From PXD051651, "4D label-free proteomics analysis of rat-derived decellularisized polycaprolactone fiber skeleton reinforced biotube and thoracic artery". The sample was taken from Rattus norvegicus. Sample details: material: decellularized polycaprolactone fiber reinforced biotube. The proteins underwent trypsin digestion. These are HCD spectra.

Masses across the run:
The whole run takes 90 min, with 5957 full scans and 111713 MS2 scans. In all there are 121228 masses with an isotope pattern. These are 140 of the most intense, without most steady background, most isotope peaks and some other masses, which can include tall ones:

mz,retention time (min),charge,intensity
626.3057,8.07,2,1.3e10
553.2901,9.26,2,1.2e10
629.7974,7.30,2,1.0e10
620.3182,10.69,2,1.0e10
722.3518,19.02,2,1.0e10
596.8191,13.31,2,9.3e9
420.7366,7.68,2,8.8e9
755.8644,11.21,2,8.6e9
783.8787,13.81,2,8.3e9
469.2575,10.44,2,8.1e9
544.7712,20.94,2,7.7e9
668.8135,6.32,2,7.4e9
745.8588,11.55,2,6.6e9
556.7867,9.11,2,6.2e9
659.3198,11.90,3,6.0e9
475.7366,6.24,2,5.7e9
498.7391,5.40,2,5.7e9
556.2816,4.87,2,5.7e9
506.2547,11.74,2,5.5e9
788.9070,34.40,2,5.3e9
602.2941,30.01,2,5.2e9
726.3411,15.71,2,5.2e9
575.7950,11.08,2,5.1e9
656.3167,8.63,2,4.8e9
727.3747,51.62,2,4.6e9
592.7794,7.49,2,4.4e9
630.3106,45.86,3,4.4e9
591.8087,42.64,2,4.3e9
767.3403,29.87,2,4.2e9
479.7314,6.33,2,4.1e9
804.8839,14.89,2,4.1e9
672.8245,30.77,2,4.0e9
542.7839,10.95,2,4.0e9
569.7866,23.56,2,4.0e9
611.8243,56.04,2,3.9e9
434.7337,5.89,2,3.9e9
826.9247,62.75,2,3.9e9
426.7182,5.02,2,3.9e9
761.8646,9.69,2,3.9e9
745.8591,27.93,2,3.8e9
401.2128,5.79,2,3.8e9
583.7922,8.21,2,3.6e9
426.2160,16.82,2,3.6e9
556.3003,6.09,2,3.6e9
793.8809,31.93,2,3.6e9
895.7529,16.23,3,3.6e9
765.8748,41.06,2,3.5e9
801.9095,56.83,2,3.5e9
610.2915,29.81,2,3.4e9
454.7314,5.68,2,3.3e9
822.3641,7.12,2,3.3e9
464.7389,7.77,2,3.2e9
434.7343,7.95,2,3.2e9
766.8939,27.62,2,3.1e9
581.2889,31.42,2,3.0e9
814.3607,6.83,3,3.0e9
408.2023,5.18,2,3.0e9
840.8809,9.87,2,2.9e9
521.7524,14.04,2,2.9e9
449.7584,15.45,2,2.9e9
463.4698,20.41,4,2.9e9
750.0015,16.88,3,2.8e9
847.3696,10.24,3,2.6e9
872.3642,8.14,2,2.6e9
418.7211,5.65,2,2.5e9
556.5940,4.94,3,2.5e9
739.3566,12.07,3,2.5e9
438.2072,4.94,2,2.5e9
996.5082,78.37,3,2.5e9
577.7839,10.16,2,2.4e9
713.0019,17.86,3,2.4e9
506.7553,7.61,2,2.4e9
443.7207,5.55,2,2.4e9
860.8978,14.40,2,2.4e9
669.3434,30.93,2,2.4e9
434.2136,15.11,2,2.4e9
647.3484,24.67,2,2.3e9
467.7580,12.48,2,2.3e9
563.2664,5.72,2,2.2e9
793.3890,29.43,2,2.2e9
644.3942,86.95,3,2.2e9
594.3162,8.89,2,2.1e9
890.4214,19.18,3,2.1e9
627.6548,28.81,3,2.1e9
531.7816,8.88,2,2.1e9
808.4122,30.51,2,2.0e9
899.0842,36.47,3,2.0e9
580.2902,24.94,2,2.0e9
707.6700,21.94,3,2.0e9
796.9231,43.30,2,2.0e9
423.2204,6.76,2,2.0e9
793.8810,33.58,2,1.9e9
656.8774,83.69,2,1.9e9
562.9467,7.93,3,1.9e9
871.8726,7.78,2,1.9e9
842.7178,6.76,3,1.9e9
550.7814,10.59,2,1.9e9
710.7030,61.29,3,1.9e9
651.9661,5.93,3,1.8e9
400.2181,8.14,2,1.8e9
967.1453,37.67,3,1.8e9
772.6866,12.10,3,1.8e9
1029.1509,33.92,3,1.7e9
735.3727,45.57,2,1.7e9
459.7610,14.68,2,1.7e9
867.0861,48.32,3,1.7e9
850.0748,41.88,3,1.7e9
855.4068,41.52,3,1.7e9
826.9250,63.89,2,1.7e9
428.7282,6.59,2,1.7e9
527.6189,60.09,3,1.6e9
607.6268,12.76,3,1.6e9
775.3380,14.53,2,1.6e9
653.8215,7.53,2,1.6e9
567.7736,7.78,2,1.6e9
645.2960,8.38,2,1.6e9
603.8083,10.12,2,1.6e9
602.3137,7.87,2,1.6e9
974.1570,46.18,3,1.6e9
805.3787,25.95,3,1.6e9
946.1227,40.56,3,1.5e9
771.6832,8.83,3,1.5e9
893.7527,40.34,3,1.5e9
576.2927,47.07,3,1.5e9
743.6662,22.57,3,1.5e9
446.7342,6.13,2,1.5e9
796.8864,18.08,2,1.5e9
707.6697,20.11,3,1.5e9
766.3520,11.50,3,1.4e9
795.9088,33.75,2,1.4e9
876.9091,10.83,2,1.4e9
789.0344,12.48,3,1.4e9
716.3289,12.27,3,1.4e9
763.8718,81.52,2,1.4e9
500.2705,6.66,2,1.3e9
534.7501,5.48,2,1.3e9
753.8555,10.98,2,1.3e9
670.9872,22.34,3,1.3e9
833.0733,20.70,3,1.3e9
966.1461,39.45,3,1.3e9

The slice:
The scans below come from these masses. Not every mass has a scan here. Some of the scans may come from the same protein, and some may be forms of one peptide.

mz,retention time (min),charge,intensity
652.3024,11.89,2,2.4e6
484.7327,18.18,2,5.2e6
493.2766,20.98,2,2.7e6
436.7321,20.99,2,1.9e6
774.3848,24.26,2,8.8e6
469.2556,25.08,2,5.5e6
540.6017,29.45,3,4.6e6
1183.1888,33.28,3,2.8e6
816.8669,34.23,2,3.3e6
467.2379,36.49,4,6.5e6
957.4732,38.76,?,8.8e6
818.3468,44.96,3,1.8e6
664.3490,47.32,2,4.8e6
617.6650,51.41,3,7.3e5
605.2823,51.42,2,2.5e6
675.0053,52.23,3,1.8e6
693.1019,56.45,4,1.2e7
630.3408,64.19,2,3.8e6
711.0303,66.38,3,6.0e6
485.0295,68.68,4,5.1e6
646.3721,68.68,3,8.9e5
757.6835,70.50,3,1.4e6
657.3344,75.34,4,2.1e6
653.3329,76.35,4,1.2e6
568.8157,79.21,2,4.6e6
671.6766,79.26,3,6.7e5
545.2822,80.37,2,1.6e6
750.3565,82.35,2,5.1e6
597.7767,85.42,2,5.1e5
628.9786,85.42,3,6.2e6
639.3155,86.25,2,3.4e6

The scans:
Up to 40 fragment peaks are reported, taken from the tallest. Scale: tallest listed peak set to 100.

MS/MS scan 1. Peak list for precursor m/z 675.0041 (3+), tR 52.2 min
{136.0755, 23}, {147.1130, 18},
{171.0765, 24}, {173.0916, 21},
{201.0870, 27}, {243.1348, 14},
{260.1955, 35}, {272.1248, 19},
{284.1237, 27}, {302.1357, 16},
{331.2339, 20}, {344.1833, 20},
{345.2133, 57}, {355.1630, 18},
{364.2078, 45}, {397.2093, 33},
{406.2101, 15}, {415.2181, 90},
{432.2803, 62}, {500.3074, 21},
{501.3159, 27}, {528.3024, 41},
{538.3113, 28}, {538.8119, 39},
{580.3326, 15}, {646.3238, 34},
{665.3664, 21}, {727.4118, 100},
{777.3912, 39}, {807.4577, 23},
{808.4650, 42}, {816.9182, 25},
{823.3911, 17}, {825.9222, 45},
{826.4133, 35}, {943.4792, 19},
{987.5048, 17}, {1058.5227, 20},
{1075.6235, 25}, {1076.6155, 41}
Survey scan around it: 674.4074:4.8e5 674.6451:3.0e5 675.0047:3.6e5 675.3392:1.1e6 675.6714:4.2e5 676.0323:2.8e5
Matches:
* AETAPPPTSIDDTPEVLNR	0.90
Source protein: Phosphatidate cytidylyltransferase 2 (Cds2, Q91XU8)
Interpreted peaks:
- 173.0916: a2+
- 201.0870: b2+
- 284.1237: b3-H2O+
- 302.1357: b3+
- 355.1630: b4-H2O+
- 364.2078: y6++
- 501.3159: y4+
- 646.3238: b7-H2O+
- 727.4118: y6+
- 777.3912: y14++
- 816.9182: y15-H2O++
- 825.9222: y15++
- 943.4792: y8+
- 1058.5227: y9+

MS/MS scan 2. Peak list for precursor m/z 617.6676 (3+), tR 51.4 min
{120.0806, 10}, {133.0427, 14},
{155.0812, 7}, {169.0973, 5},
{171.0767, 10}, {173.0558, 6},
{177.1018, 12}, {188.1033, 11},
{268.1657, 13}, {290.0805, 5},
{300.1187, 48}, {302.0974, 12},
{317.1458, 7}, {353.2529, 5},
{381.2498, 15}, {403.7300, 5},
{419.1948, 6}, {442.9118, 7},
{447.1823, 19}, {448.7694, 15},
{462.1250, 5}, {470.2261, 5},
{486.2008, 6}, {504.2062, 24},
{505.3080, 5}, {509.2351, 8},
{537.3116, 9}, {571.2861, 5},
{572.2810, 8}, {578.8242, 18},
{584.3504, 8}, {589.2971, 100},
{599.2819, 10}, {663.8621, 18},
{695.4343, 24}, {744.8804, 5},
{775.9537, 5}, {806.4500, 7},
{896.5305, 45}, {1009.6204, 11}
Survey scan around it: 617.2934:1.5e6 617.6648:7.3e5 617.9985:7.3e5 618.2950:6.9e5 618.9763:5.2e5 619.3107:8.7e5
Matches:
* DGEC[+57.0215]PAVIIPSKPLAQR	0.90
Source protein: Choline transporter-like protein 2 (Slc44a2, B4F795)
Interpreted peaks:
- 133.0427: immonium C(cam)
- 173.0558: b2+
- 268.1657: int PAV
- 302.0974: b3+
- 381.2498: int PAVI
- 448.7694: y8++
- 462.1250: b4+
- 505.3080: y9++
- 584.3504: y5+
- 695.4343: y13++
- 896.5305: y8+
- 1009.6204: y9+

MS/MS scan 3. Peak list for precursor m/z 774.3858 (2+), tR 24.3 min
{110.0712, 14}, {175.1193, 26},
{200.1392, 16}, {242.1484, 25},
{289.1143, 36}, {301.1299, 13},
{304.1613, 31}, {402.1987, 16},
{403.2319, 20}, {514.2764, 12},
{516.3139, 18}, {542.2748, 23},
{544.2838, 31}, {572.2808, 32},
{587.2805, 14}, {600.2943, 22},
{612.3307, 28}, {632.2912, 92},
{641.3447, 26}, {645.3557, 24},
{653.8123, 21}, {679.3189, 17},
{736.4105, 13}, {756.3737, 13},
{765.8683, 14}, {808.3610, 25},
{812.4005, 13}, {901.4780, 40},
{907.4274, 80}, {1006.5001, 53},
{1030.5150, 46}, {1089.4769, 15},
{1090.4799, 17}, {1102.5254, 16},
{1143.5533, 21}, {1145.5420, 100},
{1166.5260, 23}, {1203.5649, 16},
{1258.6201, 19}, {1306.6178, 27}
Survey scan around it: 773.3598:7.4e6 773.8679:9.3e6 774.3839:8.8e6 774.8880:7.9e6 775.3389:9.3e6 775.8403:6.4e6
Matches:
* IQYHVVETGSMGAR	0.99
Source protein: Transmembrane 9 superfamily member 2 (Tm9sf2, Q66HG5)
Interpreted peaks:
- 110.0712: immonium H
- 175.1193: y1+
- 242.1484: b2+
- 514.2764: a4+
- 542.2748: b4+
- 572.2808: y11++
- 641.3447: b5+
- 653.8123: y12++
- 679.3189: y7+
- 765.8683: p-NH3++
- 808.3610: y8+
- 907.4274: y9+
- 1006.5001: y10+
- 1143.5533: y11+
- 1306.6178: y12+

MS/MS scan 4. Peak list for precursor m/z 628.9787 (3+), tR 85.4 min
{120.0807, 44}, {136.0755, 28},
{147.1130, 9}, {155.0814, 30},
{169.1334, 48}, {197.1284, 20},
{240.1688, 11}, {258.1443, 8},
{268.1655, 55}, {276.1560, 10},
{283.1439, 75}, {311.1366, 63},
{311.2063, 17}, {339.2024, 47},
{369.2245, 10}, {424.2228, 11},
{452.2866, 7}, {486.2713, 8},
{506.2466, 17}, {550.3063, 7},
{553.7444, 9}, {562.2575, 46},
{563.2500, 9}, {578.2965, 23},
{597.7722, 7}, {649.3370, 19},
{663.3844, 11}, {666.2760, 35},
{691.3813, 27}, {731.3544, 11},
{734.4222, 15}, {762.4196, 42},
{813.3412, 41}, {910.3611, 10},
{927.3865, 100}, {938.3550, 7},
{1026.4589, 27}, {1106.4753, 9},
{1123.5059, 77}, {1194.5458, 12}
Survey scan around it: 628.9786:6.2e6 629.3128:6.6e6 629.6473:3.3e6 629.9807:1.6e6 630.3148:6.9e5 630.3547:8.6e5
Matches:
* FYLPGLAPVNFC[+57.0215]TEEK	0.99
Source protein: Transmembrane 9 superfamily member 2 (Tm9sf2, Q66HG5)
Interpreted peaks:
- 120.0807: immonium F
- 136.0755: immonium Y
- 147.1130: y1+
- 155.0814: int PG
- 169.1334: int PV-CO
- 197.1284: int PV
- 258.1443: y2-H2O+
- 268.1655: int LPG
- 276.1560: y2+
- 283.1439: a2+
- 311.1366: b2+
- 339.2024: int PGLA
- 424.2228: b3+
- 506.2466: y4+
- 550.3063: a5+
- 553.7444: y9-NH3++
- 562.2575: y9++
- 578.2965: b5+
- 597.7722: y10++
- 663.3844: a6+
- 666.2760: y5+
- 691.3813: b6+
- 731.3544: y13++
- 734.4222: a7+
- 762.4196: b7+
- 813.3412: y6+
- 910.3611: y7-NH3+
- 927.3865: y7+
- 1026.4589: y8+
- 1106.4753: y9-NH3+
- 1123.5059: y9+
- 1194.5458: y10+

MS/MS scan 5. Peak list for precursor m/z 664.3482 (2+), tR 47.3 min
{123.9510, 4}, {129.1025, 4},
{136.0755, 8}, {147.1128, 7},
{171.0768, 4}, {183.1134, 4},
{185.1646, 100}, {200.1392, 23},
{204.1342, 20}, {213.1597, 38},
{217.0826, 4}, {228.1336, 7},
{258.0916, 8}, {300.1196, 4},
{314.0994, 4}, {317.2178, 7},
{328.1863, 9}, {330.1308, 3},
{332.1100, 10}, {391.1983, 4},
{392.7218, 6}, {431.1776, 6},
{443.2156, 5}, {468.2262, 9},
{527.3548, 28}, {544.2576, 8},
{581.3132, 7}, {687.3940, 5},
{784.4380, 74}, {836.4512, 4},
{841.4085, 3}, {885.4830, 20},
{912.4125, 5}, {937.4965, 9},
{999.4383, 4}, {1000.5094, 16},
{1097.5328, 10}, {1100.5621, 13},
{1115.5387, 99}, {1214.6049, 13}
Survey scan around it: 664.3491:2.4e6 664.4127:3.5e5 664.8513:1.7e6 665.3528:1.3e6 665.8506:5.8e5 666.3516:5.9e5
Matches:
* IVDDTPC[+57.0215]PLLGK	0.99
Source protein: Choline transporter-like protein 2 (Slc44a2, B4F795)
Interpreted peaks:
- 129.1025: y1-H2O+
- 147.1128: y1+
- 185.1646: a2+
- 204.1342: y2+
- 213.1597: b2+
- 217.0826: int DT
- 258.0916: int PC[+57.0215]
- 314.0994: int DDT-H2O
- 317.2178: y3+
- 328.1863: b3+
- 330.1308: int VDD
- 332.1100: int DDT
- 392.7218: y7++
- 431.1776: int VDDT
- 443.2156: b4+
- 468.2262: int PC[+57.0215]PL
- 527.3548: y5+
- 544.2576: b5+
- 581.3132: int PC[+57.0215]PLL
- 784.4380: y7+
- 885.4830: y8+
- 1000.5094: y9+
- 1097.5328: y10-H2O+
- 1115.5387: y10+
- 1214.6049: y11+

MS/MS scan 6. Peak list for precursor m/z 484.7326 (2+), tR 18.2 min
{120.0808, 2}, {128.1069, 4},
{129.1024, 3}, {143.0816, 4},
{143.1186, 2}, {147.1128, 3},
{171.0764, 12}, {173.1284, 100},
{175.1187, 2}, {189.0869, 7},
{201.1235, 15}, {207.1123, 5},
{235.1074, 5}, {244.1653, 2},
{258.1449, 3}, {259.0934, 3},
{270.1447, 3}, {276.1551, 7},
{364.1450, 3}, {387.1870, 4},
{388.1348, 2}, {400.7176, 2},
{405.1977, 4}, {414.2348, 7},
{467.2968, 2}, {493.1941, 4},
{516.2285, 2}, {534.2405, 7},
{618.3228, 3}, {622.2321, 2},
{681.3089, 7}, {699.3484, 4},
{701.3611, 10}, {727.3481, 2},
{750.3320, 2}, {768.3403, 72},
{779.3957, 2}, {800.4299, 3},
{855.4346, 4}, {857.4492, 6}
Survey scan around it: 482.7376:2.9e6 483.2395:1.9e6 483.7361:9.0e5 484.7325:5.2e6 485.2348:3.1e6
Matches:
* SISFEEEK	0.99
Source protein: Transmembrane 9 superfamily member 2 (Tm9sf2, Q66HG5)
Interpreted peaks:
- 120.0808: immonium F
- 129.1024: y1-H2O+
- 147.1128: y1+
- 173.1284: a2+
- 201.1235: b2+
- 207.1123: int SF-CO
- 235.1074: int SF
- 258.1449: y2-H2O+
- 259.0934: int EE
- 270.1447: b3-H2O+
- 276.1551: y2+
- 387.1870: y3-H2O+
- 388.1348: int EEE
- 405.1977: y3+
- 493.1941: int SFEE
- 516.2285: y4-H2O+
- 534.2405: y4+
- 681.3089: y5+
- 750.3320: y6-H2O+
- 768.3403: y6+

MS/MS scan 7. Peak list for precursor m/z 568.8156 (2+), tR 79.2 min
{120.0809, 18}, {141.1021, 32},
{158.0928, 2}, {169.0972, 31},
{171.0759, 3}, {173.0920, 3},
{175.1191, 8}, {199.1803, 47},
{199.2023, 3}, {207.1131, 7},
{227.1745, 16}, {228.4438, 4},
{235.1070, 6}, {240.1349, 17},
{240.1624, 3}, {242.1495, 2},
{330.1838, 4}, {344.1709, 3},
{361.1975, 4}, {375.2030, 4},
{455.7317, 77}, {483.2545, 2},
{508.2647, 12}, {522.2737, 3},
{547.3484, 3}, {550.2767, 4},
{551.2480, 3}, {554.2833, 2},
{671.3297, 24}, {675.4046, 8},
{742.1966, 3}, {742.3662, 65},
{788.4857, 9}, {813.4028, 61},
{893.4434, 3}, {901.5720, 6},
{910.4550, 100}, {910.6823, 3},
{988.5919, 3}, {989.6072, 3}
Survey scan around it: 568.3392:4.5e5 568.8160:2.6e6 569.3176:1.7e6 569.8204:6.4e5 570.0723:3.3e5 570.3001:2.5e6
Matches:
* ILPAAYFWR	0.99
Source protein: COX15 homolog, cytochrome c oxidase assembly protein (Yeast), isoform CRA_a (Cox15, A6JHD6)
Interpreted peaks:
- 120.0809: immonium F
- 141.1021: int PA-CO
- 158.0928: y1-NH3+
- 169.0972: int PA
- 175.1191: y1+
- 199.1803: a2+
- 207.1131: int AY-CO
- 227.1745: b2+
- 235.1070: int AY
- 240.1349: int PAA
- 344.1709: y2-NH3+
- 361.1975: y2+
- 455.7317: y7++
- 508.2647: y3+
- 671.3297: y4+
- 742.3662: y5+
- 813.4028: y6+
- 910.4550: y7+

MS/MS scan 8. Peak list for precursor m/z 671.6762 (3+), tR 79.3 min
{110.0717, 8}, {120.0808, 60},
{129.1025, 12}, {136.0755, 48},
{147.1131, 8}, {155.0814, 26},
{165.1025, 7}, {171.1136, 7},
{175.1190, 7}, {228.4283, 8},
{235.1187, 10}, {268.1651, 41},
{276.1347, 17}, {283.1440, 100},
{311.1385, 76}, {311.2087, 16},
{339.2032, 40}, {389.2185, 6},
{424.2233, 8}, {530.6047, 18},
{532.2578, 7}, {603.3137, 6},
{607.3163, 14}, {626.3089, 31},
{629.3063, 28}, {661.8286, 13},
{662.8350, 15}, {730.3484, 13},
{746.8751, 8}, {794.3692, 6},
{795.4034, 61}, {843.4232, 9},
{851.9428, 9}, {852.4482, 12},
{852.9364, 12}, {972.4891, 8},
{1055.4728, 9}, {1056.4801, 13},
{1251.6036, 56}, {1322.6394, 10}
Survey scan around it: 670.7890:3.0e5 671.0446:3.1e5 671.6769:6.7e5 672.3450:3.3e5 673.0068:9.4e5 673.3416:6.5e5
Compared with scan 4, the neutral mass is about 128.09 Da heavier. The peaks in common include scan 4's b2+, b3+ and y1+. Shifted by that mass, divided by the ion's charge: that scan's y5+ to 794.3692 (y6+ here), y7+ to 1055.4728 (y8+ here), y9+ to 1251.6036 (y10+ here), y9++ to 626.3089 (y10++ here), y10+ to 1322.6394 (y11+ here).
Matches:
* FYLPGLAPVNFC[+57.0215]TEEKK	0.99
Source protein: Transmembrane 9 superfamily member 2 (Tm9sf2, Q66HG5)
Interpreted peaks:
- 120.0808: immonium F
- 129.1025: y1-H2O+
- 136.0755: immonium Y
- 147.1131: y1+
- 155.0814: int PG
- 171.1136: int GL
- 268.1651: int LPG
- 283.1440: a2+
- 311.1385: b2+
- 339.2032: int PGLA
- 424.2233: b3+
- 530.6047: y14+++
- 626.3089: y10++
- 661.8286: y11++
- 746.8751: y13++
- 794.3692: y6+
- 795.4034: y14++
- 843.4232: y15-NH3++
- 851.9428: y15++
- 852.4482: y15++ iso1
- 1055.4728: y8+
- 1251.6036: y10+
- 1322.6394: y11+

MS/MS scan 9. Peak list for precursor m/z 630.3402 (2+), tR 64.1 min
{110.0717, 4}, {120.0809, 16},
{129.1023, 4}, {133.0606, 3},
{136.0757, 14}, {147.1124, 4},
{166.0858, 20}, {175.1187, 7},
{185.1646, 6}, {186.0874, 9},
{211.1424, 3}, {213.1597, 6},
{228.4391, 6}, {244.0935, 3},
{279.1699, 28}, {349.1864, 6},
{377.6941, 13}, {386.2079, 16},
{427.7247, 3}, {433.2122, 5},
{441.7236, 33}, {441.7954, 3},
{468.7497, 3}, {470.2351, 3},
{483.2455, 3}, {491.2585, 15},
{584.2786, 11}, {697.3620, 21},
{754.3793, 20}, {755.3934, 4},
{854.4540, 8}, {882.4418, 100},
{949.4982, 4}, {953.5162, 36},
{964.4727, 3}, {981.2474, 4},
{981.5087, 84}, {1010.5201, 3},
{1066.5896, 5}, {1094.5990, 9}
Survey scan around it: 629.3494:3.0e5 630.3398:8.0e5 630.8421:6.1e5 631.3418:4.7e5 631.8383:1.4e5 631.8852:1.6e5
Matches:
* RPSENLGQVLF	0.99
Source protein: Transmembrane 9 superfamily member 2 (Tm9sf2, Q66HG5)
Interpreted peaks:
- 120.0809: immonium F
- 166.0858: y1+
- 185.1646: int VL-CO
- 186.0874: int GQ
- 213.1597: int VL
- 244.0935: int EN
- 279.1699: y2+
- 349.1864: b6++
- 377.6941: b7++
- 433.2122: b8-NH3++
- 441.7236: b8++
- 470.2351: b4+
- 491.2585: b9++
- 584.2786: b5+
- 697.3620: b6+
- 754.3793: b7+
- 882.4418: b8+
- 953.5162: a9+
- 981.5087: b9+
- 1094.5990: b10+

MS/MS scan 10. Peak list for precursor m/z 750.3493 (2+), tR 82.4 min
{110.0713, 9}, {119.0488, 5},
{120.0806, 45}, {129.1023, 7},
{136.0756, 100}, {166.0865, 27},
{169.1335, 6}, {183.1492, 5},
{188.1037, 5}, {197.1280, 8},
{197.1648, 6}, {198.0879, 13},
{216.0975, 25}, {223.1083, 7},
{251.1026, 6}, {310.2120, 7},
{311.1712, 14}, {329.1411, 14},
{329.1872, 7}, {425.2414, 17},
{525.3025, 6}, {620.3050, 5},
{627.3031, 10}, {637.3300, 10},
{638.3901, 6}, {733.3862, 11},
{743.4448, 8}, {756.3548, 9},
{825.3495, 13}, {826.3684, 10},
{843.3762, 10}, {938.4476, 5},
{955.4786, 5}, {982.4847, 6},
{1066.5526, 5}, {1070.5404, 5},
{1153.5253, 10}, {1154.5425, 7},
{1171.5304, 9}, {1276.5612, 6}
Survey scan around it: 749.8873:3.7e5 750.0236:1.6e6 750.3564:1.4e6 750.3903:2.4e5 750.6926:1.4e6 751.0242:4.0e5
Matches:
* NTLPVLDSDESYF	0.99
Source protein: Ig gamma-2C chain C region (P20762)
Interpreted peaks:
- 120.0806: immonium F
- 136.0756: immonium Y
- 166.0865: y1+
- 169.1335: int PV-CO
- 188.1037: a2+
- 197.1280: int PV
- 198.0879: b2-H2O+
- 216.0975: b2+
- 223.1083: int SY-CO
- 251.1026: int SY
- 310.2120: int LPV
- 311.1712: b3-H2O+
- 329.1872: b3+
- 425.2414: int PVLD
- 525.3025: b5+
- 627.3031: int PVLDSD
- 638.3901: b6+
- 938.4476: b9-NH3+
- 955.4786: b9+
- 1153.5253: b11-H2O+
- 1154.5425: b11-NH3+
- 1171.5304: b11+

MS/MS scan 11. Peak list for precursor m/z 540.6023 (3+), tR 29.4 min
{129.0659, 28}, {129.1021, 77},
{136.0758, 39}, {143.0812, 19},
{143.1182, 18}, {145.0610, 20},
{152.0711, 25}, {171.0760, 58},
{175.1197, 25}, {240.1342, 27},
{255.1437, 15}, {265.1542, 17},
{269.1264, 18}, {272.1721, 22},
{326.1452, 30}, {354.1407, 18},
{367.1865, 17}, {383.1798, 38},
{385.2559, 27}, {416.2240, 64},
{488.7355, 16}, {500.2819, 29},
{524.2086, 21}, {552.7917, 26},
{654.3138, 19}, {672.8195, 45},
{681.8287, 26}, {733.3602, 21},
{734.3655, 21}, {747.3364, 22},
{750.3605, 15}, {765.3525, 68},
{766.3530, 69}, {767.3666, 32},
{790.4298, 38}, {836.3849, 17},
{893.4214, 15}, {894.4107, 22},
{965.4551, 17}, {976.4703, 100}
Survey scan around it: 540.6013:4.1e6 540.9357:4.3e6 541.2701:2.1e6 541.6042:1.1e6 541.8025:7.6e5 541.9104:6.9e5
Matches:
* SGLEEKPESYDIPR	0.99
Source protein: COX15 homolog, cytochrome c oxidase assembly protein (Yeast), isoform CRA_a (Cox15, A6JHD6)
Interpreted peaks:
- 136.0758: immonium Y
- 145.0610: b2+
- 175.1197: y1+
- 240.1342: b3-H2O+
- 255.1437: y2-NH3+
- 272.1721: y2+
- 367.1865: y6-NH3++
- 385.2559: y3+
- 488.7355: y8++
- 500.2819: y4+
- 552.7917: y9++
- 672.8195: y11-H2O++
- 681.8287: y11++
- 733.3602: y6-NH3+
- 976.4703: y8+

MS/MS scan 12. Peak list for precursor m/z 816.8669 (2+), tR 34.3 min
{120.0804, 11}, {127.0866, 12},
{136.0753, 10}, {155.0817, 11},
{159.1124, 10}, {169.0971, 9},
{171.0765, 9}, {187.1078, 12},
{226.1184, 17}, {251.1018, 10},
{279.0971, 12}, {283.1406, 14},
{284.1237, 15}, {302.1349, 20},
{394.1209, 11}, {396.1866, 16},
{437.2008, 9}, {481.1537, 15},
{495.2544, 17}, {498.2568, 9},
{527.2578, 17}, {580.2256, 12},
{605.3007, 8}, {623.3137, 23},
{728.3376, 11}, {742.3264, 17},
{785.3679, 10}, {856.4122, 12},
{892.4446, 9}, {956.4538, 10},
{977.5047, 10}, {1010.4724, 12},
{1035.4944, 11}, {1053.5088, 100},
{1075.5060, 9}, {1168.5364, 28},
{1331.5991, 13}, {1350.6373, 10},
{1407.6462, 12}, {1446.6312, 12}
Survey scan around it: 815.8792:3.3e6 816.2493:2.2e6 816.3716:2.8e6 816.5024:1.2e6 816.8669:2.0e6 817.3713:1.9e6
Matches:
* VSDYDPTIEDSYTK	0.99
Source protein: Ras-related protein R-Ras (Rras, D3Z8L7)
Interpreted peaks:
- 136.0753: immonium Y
- 159.1124: a2+
- 169.0971: b2-H2O+
- 187.1078: b2+
- 251.1018: int SY
- 279.0971: int DY
- 284.1237: b3-H2O+
- 302.1349: b3+
- 481.1537: int SDYD
- 498.2568: y4+
- 527.2578: y9++
- 580.2256: b5+
- 742.3264: y6+
- 956.4538: y8+
- 1035.4944: y9-H2O+
- 1053.5088: y9+
- 1168.5364: y10+
- 1331.5991: y11+
- 1446.6312: y12+

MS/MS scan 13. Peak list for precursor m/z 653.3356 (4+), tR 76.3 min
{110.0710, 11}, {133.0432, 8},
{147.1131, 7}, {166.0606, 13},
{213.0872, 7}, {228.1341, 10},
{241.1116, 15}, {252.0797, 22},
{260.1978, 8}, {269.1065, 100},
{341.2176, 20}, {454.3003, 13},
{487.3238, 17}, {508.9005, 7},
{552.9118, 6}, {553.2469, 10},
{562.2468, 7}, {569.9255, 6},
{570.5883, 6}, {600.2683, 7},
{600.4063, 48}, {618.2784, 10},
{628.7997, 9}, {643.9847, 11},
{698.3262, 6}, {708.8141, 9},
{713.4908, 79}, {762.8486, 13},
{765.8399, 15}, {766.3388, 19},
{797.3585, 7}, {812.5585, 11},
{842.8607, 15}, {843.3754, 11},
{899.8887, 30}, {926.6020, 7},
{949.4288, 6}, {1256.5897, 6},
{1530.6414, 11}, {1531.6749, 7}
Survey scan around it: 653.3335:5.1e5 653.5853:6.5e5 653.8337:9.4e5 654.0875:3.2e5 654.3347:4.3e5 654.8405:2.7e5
Matches:
* MHPDLSPHLHTEEC[+57.0215]NVLINLLK	0.90
Source protein: COX assembly mitochondrial protein (Cmc2, D4A471)
Interpreted peaks:
- 110.0710: immonium H
- 133.0432: immonium C(cam)
- 147.1131: y1+
- 213.0872: int PD
- 228.1341: int IN
- 241.1116: a2+
- 260.1978: y2+
- 269.1065: b2+
- 341.2176: int LIN
- 454.3003: int LINL
- 487.3238: y4+
- 508.9005: b13+++
- 562.2468: b14+++
- 600.2683: b15+++
- 600.4063: y5+
- 698.3262: b12++
- 713.4908: y6+
- 762.8486: b13++
- 812.5585: y7+
- 842.8607: b14++
- 899.8887: b15++
- 926.6020: y8+
- 949.4288: b16++

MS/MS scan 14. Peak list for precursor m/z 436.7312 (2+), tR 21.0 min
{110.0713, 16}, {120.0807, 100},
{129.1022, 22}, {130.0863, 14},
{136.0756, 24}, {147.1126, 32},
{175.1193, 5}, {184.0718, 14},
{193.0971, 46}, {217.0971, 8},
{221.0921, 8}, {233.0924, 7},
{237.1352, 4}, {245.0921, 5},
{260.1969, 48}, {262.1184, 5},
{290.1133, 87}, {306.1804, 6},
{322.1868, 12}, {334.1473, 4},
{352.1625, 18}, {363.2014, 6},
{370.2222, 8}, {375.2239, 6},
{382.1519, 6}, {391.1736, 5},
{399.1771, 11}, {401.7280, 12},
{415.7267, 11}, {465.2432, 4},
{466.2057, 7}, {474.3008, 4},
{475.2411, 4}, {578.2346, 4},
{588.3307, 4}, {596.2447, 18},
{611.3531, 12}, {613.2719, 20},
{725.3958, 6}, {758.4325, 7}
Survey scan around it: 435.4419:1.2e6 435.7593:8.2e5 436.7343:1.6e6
Matches:
* FNHVDIK	0.90
Source protein: Transmembrane 9 superfamily member 2 (Tm9sf2, Q66HG5)
Interpreted peaks:
- 110.0713: immonium H
- 120.0807: immonium F
- 129.1022: y1-H2O+
- 130.0863: y1-NH3+
- 147.1126: y1+
- 237.1352: int HV
- 245.0921: b2-NH3+
- 260.1969: y2+
- 262.1184: b2+
- 306.1804: y5++
- 352.1625: int HVD
- 363.2014: y6++
- 375.2239: y3+
- 382.1519: b3-NH3+
- 399.1771: b3+
- 465.2432: int HVDI
- 466.2057: int NHVD
- 596.2447: b5-NH3+
- 611.3531: y5+
- 613.2719: b5+
- 725.3958: y6+

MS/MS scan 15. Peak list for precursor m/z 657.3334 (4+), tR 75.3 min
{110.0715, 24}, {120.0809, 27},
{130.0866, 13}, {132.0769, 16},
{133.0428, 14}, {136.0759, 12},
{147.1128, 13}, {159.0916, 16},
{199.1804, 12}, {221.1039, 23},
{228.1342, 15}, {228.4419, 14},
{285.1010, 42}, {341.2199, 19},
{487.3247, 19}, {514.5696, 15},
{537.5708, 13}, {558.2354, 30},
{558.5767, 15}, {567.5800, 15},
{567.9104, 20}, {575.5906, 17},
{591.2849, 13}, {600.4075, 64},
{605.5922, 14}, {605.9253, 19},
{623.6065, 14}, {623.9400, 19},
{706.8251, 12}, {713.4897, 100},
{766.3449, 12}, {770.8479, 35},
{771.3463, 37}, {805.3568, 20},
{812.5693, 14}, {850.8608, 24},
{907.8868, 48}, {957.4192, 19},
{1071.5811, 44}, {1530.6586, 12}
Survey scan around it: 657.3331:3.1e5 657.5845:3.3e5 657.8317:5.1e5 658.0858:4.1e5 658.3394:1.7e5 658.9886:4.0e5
Relative to scan 13, this peptide measures about 15.99 Da heavier. Shared peaks include that scan's y1+, y4+, y5+, y6+ and y7+. Moved by the same mass, divided by the ion's charge: that scan's b2+ to 285.1010, b13++ to 770.8479, b14++ to 850.8608, b14+++ to 567.5800, b15++ to 907.8868.
Matches:
* M[+15.9949]HPDLSPHLHTEEC[+57.0215]NVLINLLK	0.90
Source protein: COX assembly mitochondrial protein (Cmc2, D4A471)
Interpreted peaks:
- 110.0715: immonium H
- 130.0866: y1-NH3+
- 133.0428: immonium C(cam)
- 147.1128: y1+
- 221.1039: b2-CH4SO+
- 228.1342: int IN
- 285.1010: b2+
- 341.2199: int LIN
- 487.3247: y4+
- 567.5800: b14+++
- 567.9104: b14+++ iso1
- 591.2849: b10++
- 600.4075: y5+
- 605.5922: b15+++
- 605.9253: b15+++ iso1
- 713.4897: y6+
- 770.8479: b13++
- 771.3463: b13++ iso1
- 812.5693: y7+
- 850.8608: b14++
- 907.8868: b15++
- 957.4192: b16++

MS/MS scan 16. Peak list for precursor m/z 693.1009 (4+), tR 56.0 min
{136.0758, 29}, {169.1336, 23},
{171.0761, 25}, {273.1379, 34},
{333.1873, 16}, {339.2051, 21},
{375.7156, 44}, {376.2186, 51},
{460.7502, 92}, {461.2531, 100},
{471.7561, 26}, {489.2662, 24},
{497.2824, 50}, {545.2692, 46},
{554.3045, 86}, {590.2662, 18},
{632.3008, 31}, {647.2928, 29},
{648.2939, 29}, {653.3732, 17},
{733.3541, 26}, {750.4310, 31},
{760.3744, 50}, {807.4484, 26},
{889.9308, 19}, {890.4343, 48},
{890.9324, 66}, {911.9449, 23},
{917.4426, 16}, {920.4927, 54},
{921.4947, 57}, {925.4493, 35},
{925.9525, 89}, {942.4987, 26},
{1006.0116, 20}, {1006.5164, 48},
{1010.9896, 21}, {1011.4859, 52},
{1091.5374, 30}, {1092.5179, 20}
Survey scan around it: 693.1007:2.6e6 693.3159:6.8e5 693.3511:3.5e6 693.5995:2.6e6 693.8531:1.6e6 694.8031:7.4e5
Matches: unknown

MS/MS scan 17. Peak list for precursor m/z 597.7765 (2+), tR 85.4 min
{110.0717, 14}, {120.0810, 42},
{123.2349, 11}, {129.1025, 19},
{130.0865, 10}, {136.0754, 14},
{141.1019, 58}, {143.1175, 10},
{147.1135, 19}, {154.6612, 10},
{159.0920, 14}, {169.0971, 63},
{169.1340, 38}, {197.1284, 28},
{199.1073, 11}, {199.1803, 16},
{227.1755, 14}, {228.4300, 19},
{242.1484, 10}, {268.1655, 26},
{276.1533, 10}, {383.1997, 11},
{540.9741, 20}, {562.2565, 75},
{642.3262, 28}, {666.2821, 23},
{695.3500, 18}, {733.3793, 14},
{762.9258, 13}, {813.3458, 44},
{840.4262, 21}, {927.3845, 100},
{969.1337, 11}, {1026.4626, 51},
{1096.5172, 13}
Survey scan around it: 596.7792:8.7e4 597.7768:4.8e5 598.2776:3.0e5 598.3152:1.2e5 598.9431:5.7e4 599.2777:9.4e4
Compared with scan 4, the neutral mass is about 690.38 Da lighter. The two peak together, so the shorter may have broken off the longer in the ion source. Shared peaks include scan 4's y1+, y2+, y5+, y6+, y7+, y8+ and y9++.
Matches:
* APVNFC[+57.0215]TEEK	0.99
Source protein: Transmembrane 9 superfamily member 2 (Tm9sf2, Q66HG5)
Interpreted peaks:
- 120.0810: immonium F
- 129.1025: y1-H2O+
- 130.0865: y1-NH3+
- 141.1019: a2+
- 147.1135: y1+
- 169.0971: b2+
- 169.1340: int PV-CO
- 197.1284: int PV
- 268.1655: b3+
- 276.1533: y2+
- 562.2565: y9++
- 666.2821: y5+
- 813.3458: y6+
- 927.3845: y7+
- 1026.4626: y8+

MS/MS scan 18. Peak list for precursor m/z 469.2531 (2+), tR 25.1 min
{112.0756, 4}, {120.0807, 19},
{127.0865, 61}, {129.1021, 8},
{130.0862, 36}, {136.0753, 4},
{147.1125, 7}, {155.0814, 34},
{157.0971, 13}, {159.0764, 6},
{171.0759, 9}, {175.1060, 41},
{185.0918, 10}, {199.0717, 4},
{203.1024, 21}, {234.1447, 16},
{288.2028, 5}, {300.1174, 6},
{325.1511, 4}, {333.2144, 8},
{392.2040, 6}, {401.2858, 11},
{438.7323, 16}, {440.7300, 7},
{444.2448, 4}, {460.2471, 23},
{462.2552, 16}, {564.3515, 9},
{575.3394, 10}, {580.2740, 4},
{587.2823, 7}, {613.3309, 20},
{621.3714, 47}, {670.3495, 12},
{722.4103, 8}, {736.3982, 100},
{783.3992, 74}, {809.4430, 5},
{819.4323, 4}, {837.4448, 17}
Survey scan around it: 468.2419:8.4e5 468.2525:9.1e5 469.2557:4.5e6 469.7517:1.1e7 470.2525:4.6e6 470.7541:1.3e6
Matches:
* QSFIEVSK	0.99
Source protein: Ras-related protein R-Ras (Rras, D3Z8L7)
Interpreted peaks:
- 120.0807: immonium F
- 129.1021: y1-H2O+
- 130.0862: y1-NH3+
- 147.1125: y1+
- 199.0717: b2-NH3+
- 234.1447: y2+
- 333.2144: y3+
- 444.2448: y4-H2O+
- 460.2471: p-H2O++
- 462.2552: y4+
- 575.3394: y5+
- 587.2823: b5-H2O+
- 722.4103: y6+
- 809.4430: y7+

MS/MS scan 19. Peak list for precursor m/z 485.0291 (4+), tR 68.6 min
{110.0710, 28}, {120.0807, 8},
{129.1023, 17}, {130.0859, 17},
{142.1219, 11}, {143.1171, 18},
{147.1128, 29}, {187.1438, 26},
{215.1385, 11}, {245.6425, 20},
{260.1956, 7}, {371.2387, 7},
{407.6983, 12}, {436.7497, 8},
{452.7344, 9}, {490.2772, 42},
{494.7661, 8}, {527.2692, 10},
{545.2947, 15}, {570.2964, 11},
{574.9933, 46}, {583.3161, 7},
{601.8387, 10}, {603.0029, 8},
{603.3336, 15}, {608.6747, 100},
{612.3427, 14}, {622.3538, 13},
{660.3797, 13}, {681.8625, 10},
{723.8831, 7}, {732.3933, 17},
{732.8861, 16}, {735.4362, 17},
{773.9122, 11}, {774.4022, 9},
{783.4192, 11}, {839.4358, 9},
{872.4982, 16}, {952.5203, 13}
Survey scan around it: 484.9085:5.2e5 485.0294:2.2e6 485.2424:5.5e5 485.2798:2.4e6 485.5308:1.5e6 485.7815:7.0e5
Matches:
* LTLRPDQQLHIFNTLK	0.99
Source protein: Phosphatidate cytidylyltransferase 2 (Cds2, Q91XU8)
Interpreted peaks:
- 110.0710: immonium H
- 120.0807: immonium F
- 129.1023: y1-H2O+
- 130.0859: y1-NH3+
- 147.1128: y1+
- 187.1438: a2+
- 215.1385: b2+
- 260.1956: y2+
- 371.2387: int TLR
- 436.7497: y7++
- 574.9933: y14+++
- 601.8387: b10++
- 608.6747: y15+++
- 612.3427: y10-H2O++
- 622.3538: y5+
- 735.4362: y6+
- 872.4982: y7+
- 952.5203: b8+

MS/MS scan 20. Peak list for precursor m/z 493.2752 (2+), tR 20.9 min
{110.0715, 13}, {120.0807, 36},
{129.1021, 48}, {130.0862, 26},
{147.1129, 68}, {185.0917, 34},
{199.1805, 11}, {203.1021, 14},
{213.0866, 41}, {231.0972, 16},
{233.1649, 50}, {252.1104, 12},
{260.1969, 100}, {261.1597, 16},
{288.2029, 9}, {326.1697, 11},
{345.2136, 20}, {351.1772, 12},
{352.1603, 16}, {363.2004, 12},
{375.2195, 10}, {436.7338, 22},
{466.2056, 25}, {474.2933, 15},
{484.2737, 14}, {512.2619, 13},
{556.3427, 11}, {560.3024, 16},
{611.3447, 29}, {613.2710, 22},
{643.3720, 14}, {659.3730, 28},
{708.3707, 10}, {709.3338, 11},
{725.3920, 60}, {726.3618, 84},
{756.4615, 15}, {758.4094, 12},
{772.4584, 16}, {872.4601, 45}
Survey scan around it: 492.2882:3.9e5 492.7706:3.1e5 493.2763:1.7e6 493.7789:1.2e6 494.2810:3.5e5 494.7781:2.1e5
Relative to scan 14, the neutral mass is about 113.09 Da heavier. The two peak together, so the shorter may have broken off the longer in the ion source. Shared peaks include scan 14's y1+, y2+, y3+, y5+, y6+ and y6++. Moved by the same mass: that scan's b3+ to 512.2619 (b4+ here), b5+ to 726.3618 (b6+ here).
Matches:
* IFNHVDIK	0.99
Source protein: Transmembrane 9 superfamily member 2 (Tm9sf2, Q66HG5)
Interpreted peaks:
- 110.0715: immonium H
- 120.0807: immonium F
- 129.1021: y1-H2O+
- 130.0862: y1-NH3+
- 147.1129: y1+
- 233.1649: a2+
- 252.1104: int NH
- 260.1969: y2+
- 261.1597: b2+
- 351.1772: int NHV
- 352.1603: int HVD
- 363.2004: y6++
- 375.2195: y3+
- 436.7338: y7++
- 466.2056: int NHVD
- 474.2933: y4+
- 484.2737: p-H2O++
- 512.2619: b4+
- 611.3447: y5+
- 708.3707: y6-NH3+
- 709.3338: b6-NH3+
- 725.3920: y6+
- 726.3618: b6+
- 872.4601: y7+

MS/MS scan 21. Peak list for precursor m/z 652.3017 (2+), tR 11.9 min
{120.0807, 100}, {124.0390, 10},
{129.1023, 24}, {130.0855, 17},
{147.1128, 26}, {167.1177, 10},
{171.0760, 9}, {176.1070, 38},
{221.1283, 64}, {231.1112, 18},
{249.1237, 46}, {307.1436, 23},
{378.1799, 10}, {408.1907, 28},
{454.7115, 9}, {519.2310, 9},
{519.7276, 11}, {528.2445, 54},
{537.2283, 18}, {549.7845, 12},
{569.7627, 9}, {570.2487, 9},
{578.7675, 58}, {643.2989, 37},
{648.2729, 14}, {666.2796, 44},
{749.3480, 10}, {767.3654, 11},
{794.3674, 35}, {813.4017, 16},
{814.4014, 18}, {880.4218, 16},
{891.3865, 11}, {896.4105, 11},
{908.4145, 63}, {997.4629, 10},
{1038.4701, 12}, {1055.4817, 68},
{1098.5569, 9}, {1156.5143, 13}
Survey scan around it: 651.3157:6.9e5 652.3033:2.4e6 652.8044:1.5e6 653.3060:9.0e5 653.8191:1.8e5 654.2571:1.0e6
Matches:
* FTFNKEETC[+57.0215]K	0.99
Source protein: Transmembrane 9 superfamily member 2 (Tm9sf2, Q66HG5)
Interpreted peaks:
- 120.0807: immonium F
- 129.1023: y1-H2O+
- 130.0855: y1-NH3+
- 147.1128: y1+
- 221.1283: a2+
- 231.1112: b2-H2O+
- 249.1237: b2+
- 307.1436: y2+
- 378.1799: b3-H2O+
- 408.1907: y3+
- 454.7115: y7++
- 519.7276: y8-NH3++
- 528.2445: y8++
- 537.2283: y4+
- 569.7627: y9-H2O++
- 570.2487: b9-H2O++
- 578.7675: y9++
- 643.2989: p-H2O++
- 648.2729: y5-H2O+
- 666.2796: y5+
- 767.3654: b6+
- 794.3674: y6+
- 891.3865: y7-NH3+
- 896.4105: b7+
- 908.4145: y7+
- 997.4629: b8+
- 1055.4817: y8+

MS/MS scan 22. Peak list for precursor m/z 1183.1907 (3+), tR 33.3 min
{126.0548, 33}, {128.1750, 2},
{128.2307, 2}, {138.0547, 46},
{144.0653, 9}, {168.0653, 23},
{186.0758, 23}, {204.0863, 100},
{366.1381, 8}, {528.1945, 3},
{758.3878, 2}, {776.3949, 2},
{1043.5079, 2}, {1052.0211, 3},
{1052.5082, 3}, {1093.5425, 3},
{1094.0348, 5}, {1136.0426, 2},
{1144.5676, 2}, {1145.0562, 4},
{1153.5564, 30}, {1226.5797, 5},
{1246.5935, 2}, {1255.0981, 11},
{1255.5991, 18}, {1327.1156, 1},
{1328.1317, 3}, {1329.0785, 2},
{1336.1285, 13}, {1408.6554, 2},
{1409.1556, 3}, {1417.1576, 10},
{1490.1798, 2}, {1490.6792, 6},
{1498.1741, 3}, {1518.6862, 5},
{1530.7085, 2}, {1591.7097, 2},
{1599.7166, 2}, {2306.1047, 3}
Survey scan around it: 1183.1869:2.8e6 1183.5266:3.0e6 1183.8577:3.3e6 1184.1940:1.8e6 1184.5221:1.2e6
Matches: none found

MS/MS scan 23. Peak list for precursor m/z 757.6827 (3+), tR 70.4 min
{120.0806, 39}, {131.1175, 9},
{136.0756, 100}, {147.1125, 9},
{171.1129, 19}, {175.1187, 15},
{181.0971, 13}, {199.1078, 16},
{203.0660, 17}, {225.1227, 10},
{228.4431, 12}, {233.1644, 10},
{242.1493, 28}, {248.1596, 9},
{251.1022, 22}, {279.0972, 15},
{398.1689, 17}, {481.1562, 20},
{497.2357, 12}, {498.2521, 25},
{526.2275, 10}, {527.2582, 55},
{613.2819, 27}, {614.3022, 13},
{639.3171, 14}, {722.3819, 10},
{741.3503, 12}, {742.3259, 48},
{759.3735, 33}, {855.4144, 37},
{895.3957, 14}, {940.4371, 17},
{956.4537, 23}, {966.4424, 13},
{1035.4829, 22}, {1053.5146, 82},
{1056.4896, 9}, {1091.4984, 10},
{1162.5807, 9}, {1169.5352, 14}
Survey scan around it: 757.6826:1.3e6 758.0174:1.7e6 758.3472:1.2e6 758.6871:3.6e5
Compared with scan 12, this peptide measures about 638.31 Da heavier. Shared peaks include scan 12's y4+, y6+, y8+, y9+ and y9++. Moved by the same mass: scan 12's b3+ to 940.4371 (b8+ here).
Matches:
* IQSYFVSDYDPTIEDSYTK	0.99
Source protein: Ras-related protein R-Ras (Rras, D3Z8L7)
Interpreted peaks:
- 120.0806: immonium F
- 136.0756: immonium Y
- 147.1125: y1+
- 171.1129: int PT-CO
- 181.0971: int PT-H2O
- 199.1078: int PT
- 203.0660: int SD
- 225.1227: b2-NH3+
- 242.1493: b2+
- 248.1596: y2+
- 251.1022: int SY
- 279.0972: int DY
- 398.1689: int SYF
- 481.1562: int SDYD
- 497.2357: int SYFV
- 498.2521: y4+
- 526.2275: int QSYF
- 527.2582: y9++
- 613.2819: y5+
- 639.3171: b5+
- 742.3259: y6+
- 855.4144: y7+
- 940.4371: b8+
- 956.4537: y8+
- 1035.4829: y9-H2O+
- 1053.5146: y9+

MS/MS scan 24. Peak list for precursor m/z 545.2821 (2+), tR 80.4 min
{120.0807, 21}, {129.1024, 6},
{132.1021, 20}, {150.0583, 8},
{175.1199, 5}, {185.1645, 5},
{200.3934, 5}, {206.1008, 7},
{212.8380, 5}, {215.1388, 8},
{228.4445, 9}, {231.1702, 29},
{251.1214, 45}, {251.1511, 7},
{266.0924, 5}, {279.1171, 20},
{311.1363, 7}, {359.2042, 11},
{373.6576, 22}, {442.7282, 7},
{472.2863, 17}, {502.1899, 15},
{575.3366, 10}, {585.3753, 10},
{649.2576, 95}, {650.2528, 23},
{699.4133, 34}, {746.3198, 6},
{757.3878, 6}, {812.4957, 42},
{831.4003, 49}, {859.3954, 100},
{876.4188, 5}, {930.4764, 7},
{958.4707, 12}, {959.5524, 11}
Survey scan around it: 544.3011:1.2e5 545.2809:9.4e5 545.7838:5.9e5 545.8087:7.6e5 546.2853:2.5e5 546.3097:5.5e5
Matches:
* DRDDFPIVL	0.99
Source protein: Ras-related protein R-Ras (Rras, D3Z8L7)
Interpreted peaks:
- 120.0807: immonium F
- 132.1021: y1+
- 231.1702: y2+
- 373.6576: b6++
- 502.1899: b4+
- 649.2576: b5+
- 831.4003: a7+
- 859.3954: b7+
- 958.4707: b8+

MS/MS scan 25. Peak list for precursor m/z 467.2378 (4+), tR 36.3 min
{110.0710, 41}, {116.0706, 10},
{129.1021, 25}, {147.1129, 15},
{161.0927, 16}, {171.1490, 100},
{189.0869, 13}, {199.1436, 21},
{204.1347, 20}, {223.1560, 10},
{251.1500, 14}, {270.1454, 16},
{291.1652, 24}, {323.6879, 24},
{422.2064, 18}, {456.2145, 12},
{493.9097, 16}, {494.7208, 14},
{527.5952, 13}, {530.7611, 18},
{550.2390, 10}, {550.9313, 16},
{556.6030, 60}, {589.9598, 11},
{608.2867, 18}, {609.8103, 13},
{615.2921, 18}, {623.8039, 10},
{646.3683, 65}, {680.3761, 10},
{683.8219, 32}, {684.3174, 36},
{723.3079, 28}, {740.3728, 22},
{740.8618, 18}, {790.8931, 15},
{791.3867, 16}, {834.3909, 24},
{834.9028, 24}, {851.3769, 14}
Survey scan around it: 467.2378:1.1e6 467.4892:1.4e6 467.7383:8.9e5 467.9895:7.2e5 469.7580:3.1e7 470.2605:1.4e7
Matches:
* VVSTLHIQHQDWMSGK	0.99
Source protein: Ig gamma-2C chain C region (P20762)
Interpreted peaks:
- 110.0710: immonium H
- 129.1021: y1-H2O+
- 147.1129: y1+
- 161.0927: int ST-CO
- 171.1490: a2+
- 189.0869: int ST
- 199.1436: b2+
- 204.1347: y2+
- 223.1560: int LH-CO
- 251.1500: int LH
- 291.1652: y3+
- 422.2064: y4+
- 456.2145: y11+++
- 493.9097: y12+++
- 494.7208: y8++
- 527.5952: y13+++
- 550.2390: y9-NH3++
- 556.6030: y14+++
- 608.2867: y5+
- 615.2921: y10++
- 683.8219: y11++
- 684.3174: y11++ iso1
- 723.3079: y6+
- 740.3728: y12++
- 790.8931: y13++
- 834.3909: y14++
- 851.3769: y7+

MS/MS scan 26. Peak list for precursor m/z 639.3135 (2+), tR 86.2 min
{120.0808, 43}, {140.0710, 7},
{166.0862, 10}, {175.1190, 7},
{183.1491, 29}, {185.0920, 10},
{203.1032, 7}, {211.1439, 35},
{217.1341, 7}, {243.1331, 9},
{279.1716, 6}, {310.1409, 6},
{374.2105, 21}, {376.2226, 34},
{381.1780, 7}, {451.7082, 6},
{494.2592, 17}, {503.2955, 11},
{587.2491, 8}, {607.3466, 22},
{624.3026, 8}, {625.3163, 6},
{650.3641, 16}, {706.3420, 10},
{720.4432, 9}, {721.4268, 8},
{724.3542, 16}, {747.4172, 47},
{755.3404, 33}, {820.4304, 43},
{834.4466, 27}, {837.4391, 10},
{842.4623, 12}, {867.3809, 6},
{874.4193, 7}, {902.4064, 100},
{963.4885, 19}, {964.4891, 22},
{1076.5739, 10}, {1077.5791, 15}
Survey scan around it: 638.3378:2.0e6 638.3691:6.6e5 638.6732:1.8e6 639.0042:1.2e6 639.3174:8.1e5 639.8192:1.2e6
Matches:
* KPDDMPAFPLF	0.99
Source protein: Choline transporter-like protein 2 (Slc44a2, B4F795)
Interpreted peaks:
- 120.0808: immonium F
- 166.0862: y1+
- 279.1716: y2+
- 376.2226: y3+
- 451.7082: b8++
- 587.2491: b5+
- 755.3404: b7+
- 902.4064: b8+

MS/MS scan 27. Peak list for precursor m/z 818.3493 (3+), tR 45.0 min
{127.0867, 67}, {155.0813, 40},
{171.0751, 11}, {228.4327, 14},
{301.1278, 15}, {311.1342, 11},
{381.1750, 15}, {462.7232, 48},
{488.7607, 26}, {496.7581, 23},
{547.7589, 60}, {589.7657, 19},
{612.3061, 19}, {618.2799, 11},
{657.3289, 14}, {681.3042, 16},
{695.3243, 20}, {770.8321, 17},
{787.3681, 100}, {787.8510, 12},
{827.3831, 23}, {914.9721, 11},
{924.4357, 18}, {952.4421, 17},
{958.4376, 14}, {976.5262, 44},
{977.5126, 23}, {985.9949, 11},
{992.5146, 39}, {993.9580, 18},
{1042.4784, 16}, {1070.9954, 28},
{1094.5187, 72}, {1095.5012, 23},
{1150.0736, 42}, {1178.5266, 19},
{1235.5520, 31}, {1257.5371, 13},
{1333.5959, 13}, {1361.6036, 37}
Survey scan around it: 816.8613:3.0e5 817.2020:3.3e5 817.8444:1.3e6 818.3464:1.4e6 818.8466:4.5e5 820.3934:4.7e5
Matches:
* YHPSSGDC[+57.0215]QSVGPEDDFEASLR	0.60
Source protein: Adaptor-related protein complex 1 associated regulatory protein (Ap1ar, F1M9P0), if the peptide is right
Interpreted peaks:
- 301.1278: b2+
- 589.7657: y10++
- 618.2799: y11++
- 952.4421: y8+
- 1178.5266: y10+
- 1235.5520: y11+

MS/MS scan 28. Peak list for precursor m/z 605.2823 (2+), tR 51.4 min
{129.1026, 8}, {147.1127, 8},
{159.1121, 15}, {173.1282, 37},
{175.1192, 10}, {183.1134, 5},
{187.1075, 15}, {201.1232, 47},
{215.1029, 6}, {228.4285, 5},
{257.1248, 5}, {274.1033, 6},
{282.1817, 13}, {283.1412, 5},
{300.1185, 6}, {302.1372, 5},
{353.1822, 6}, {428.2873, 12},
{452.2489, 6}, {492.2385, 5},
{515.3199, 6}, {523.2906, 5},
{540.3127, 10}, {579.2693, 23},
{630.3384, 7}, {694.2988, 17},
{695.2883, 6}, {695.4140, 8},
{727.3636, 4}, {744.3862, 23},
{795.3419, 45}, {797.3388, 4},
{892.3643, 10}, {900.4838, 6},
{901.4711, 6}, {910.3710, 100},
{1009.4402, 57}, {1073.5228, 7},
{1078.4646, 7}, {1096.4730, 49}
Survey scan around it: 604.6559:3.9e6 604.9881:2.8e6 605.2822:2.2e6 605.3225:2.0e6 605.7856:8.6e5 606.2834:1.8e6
Matches:
* LSVDTDSWMR	0.99
Source protein: Ig gamma-2C chain C region (P20762)
Interpreted peaks:
- 159.1121: int SV-CO
- 173.1282: a2+
- 175.1192: y1+
- 183.1134: b2-H2O+
- 187.1075: int SV
- 201.1232: b2+
- 215.1029: int VD
- 282.1817: b3-H2O+
- 302.1372: int SVD
- 492.2385: y3+
- 579.2693: y4+
- 694.2988: y5+
- 795.3419: y6+
- 892.3643: y7-H2O+
- 910.3710: y7+
- 1009.4402: y8+
- 1078.4646: y9-H2O+
- 1096.4730: y9+

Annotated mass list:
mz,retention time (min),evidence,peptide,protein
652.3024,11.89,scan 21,FTFNKEETC[+57.0215]K,Tm9sf2
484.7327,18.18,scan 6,SISFEEEK,Tm9sf2
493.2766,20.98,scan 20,IFNHVDIK,Tm9sf2
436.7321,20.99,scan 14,FNHVDIK,Tm9sf2
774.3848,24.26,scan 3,IQYHVVETGSMGAR,Tm9sf2
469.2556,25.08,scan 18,QSFIEVSK,Rras
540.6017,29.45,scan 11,SGLEEKPESYDIPR,Cox15
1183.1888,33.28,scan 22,unlabelled,-
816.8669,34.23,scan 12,VSDYDPTIEDSYTK,Rras
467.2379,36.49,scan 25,VVSTLHIQHQDWMSGK,Ig gamma-2C chain C region (P20762)
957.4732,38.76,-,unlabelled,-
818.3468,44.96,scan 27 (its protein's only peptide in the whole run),YHPSSGDC[+57.0215]QSVGPEDDFEASLR (uncertain),"Ap1ar, if the peptide is right (rests on one peptide)"
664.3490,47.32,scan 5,IVDDTPC[+57.0215]PLLGK,Slc44a2
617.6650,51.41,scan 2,DGEC[+57.0215]PAVIIPSKPLAQR,Slc44a2
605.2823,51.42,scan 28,LSVDTDSWMR,Ig gamma-2C chain C region (P20762)
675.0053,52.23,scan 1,AETAPPPTSIDDTPEVLNR,Cds2
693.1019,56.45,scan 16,unlabelled,-
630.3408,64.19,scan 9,RPSENLGQVLF,Tm9sf2
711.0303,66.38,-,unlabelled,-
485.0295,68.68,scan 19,LTLRPDQQLHIFNTLK,Cds2
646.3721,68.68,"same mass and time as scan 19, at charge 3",LTLRPDQQLHIFNTLK,Cds2
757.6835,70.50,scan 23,IQSYFVSDYDPTIEDSYTK,Rras
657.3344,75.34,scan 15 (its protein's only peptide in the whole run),M[+15.9949]HPDLSPHLHTEEC[+57.0215]NVLINLLK,Cmc2 (rests on one peptide)
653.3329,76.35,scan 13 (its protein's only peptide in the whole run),MHPDLSPHLHTEEC[+57.0215]NVLINLLK,Cmc2 (rests on one peptide)
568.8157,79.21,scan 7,ILPAAYFWR,Cox15
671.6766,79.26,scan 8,FYLPGLAPVNFC[+57.0215]TEEKK,Tm9sf2
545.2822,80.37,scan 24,DRDDFPIVL,Rras
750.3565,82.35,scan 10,NTLPVLDSDESYF,Ig gamma-2C chain C region (P20762)
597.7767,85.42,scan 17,APVNFC[+57.0215]TEEK,Tm9sf2
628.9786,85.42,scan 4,FYLPGLAPVNFC[+57.0215]TEEK,Tm9sf2
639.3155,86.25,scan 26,KPDDMPAFPLF,Slc44a2

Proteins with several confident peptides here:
- Scans 1 and 19: 2 peptides of Phosphatidate cytidylyltransferase 2 (Cds2, Q91XU8). These scans cover residues 38-56 and 412-427 of its 443 residues.
- Scans 2, 5 and 26: 3 peptides of Choline transporter-like protein 2 (Slc44a2, B4F795). These scans cover residues 155-171, 395-406 and 480-490 of its 705 residues.
- Scans 3, 4, 6, 8, 9, 14, 17, 20 and 21: 9 peptides of Transmembrane 9 superfamily member 2 (Tm9sf2, Q66HG5). These scans cover residues 36-52, 91-101, 112-121, 208-229 and 272-279 of its 663 residues.
- Scans 7 and 11: 2 peptides of COX15 homolog, cytochrome c oxidase assembly protein (Yeast), isoform CRA_a (Cox15, A6JHD6). These scans cover residues 168-176 and 208-221 of its 414 residues.
- Scans 10, 25 and 28: 3 peptides of Ig gamma-2C chain C region (P20762). These scans cover residues 184-199, 275-287 and 292-301 of its 329 residues.
- Scans 12, 18, 23 and 24: 4 peptides of Ras-related protein R-Ras (Rras, D3Z8L7). These scans cover residues 50-68, 114-121 and 131-139 of its 218 residues.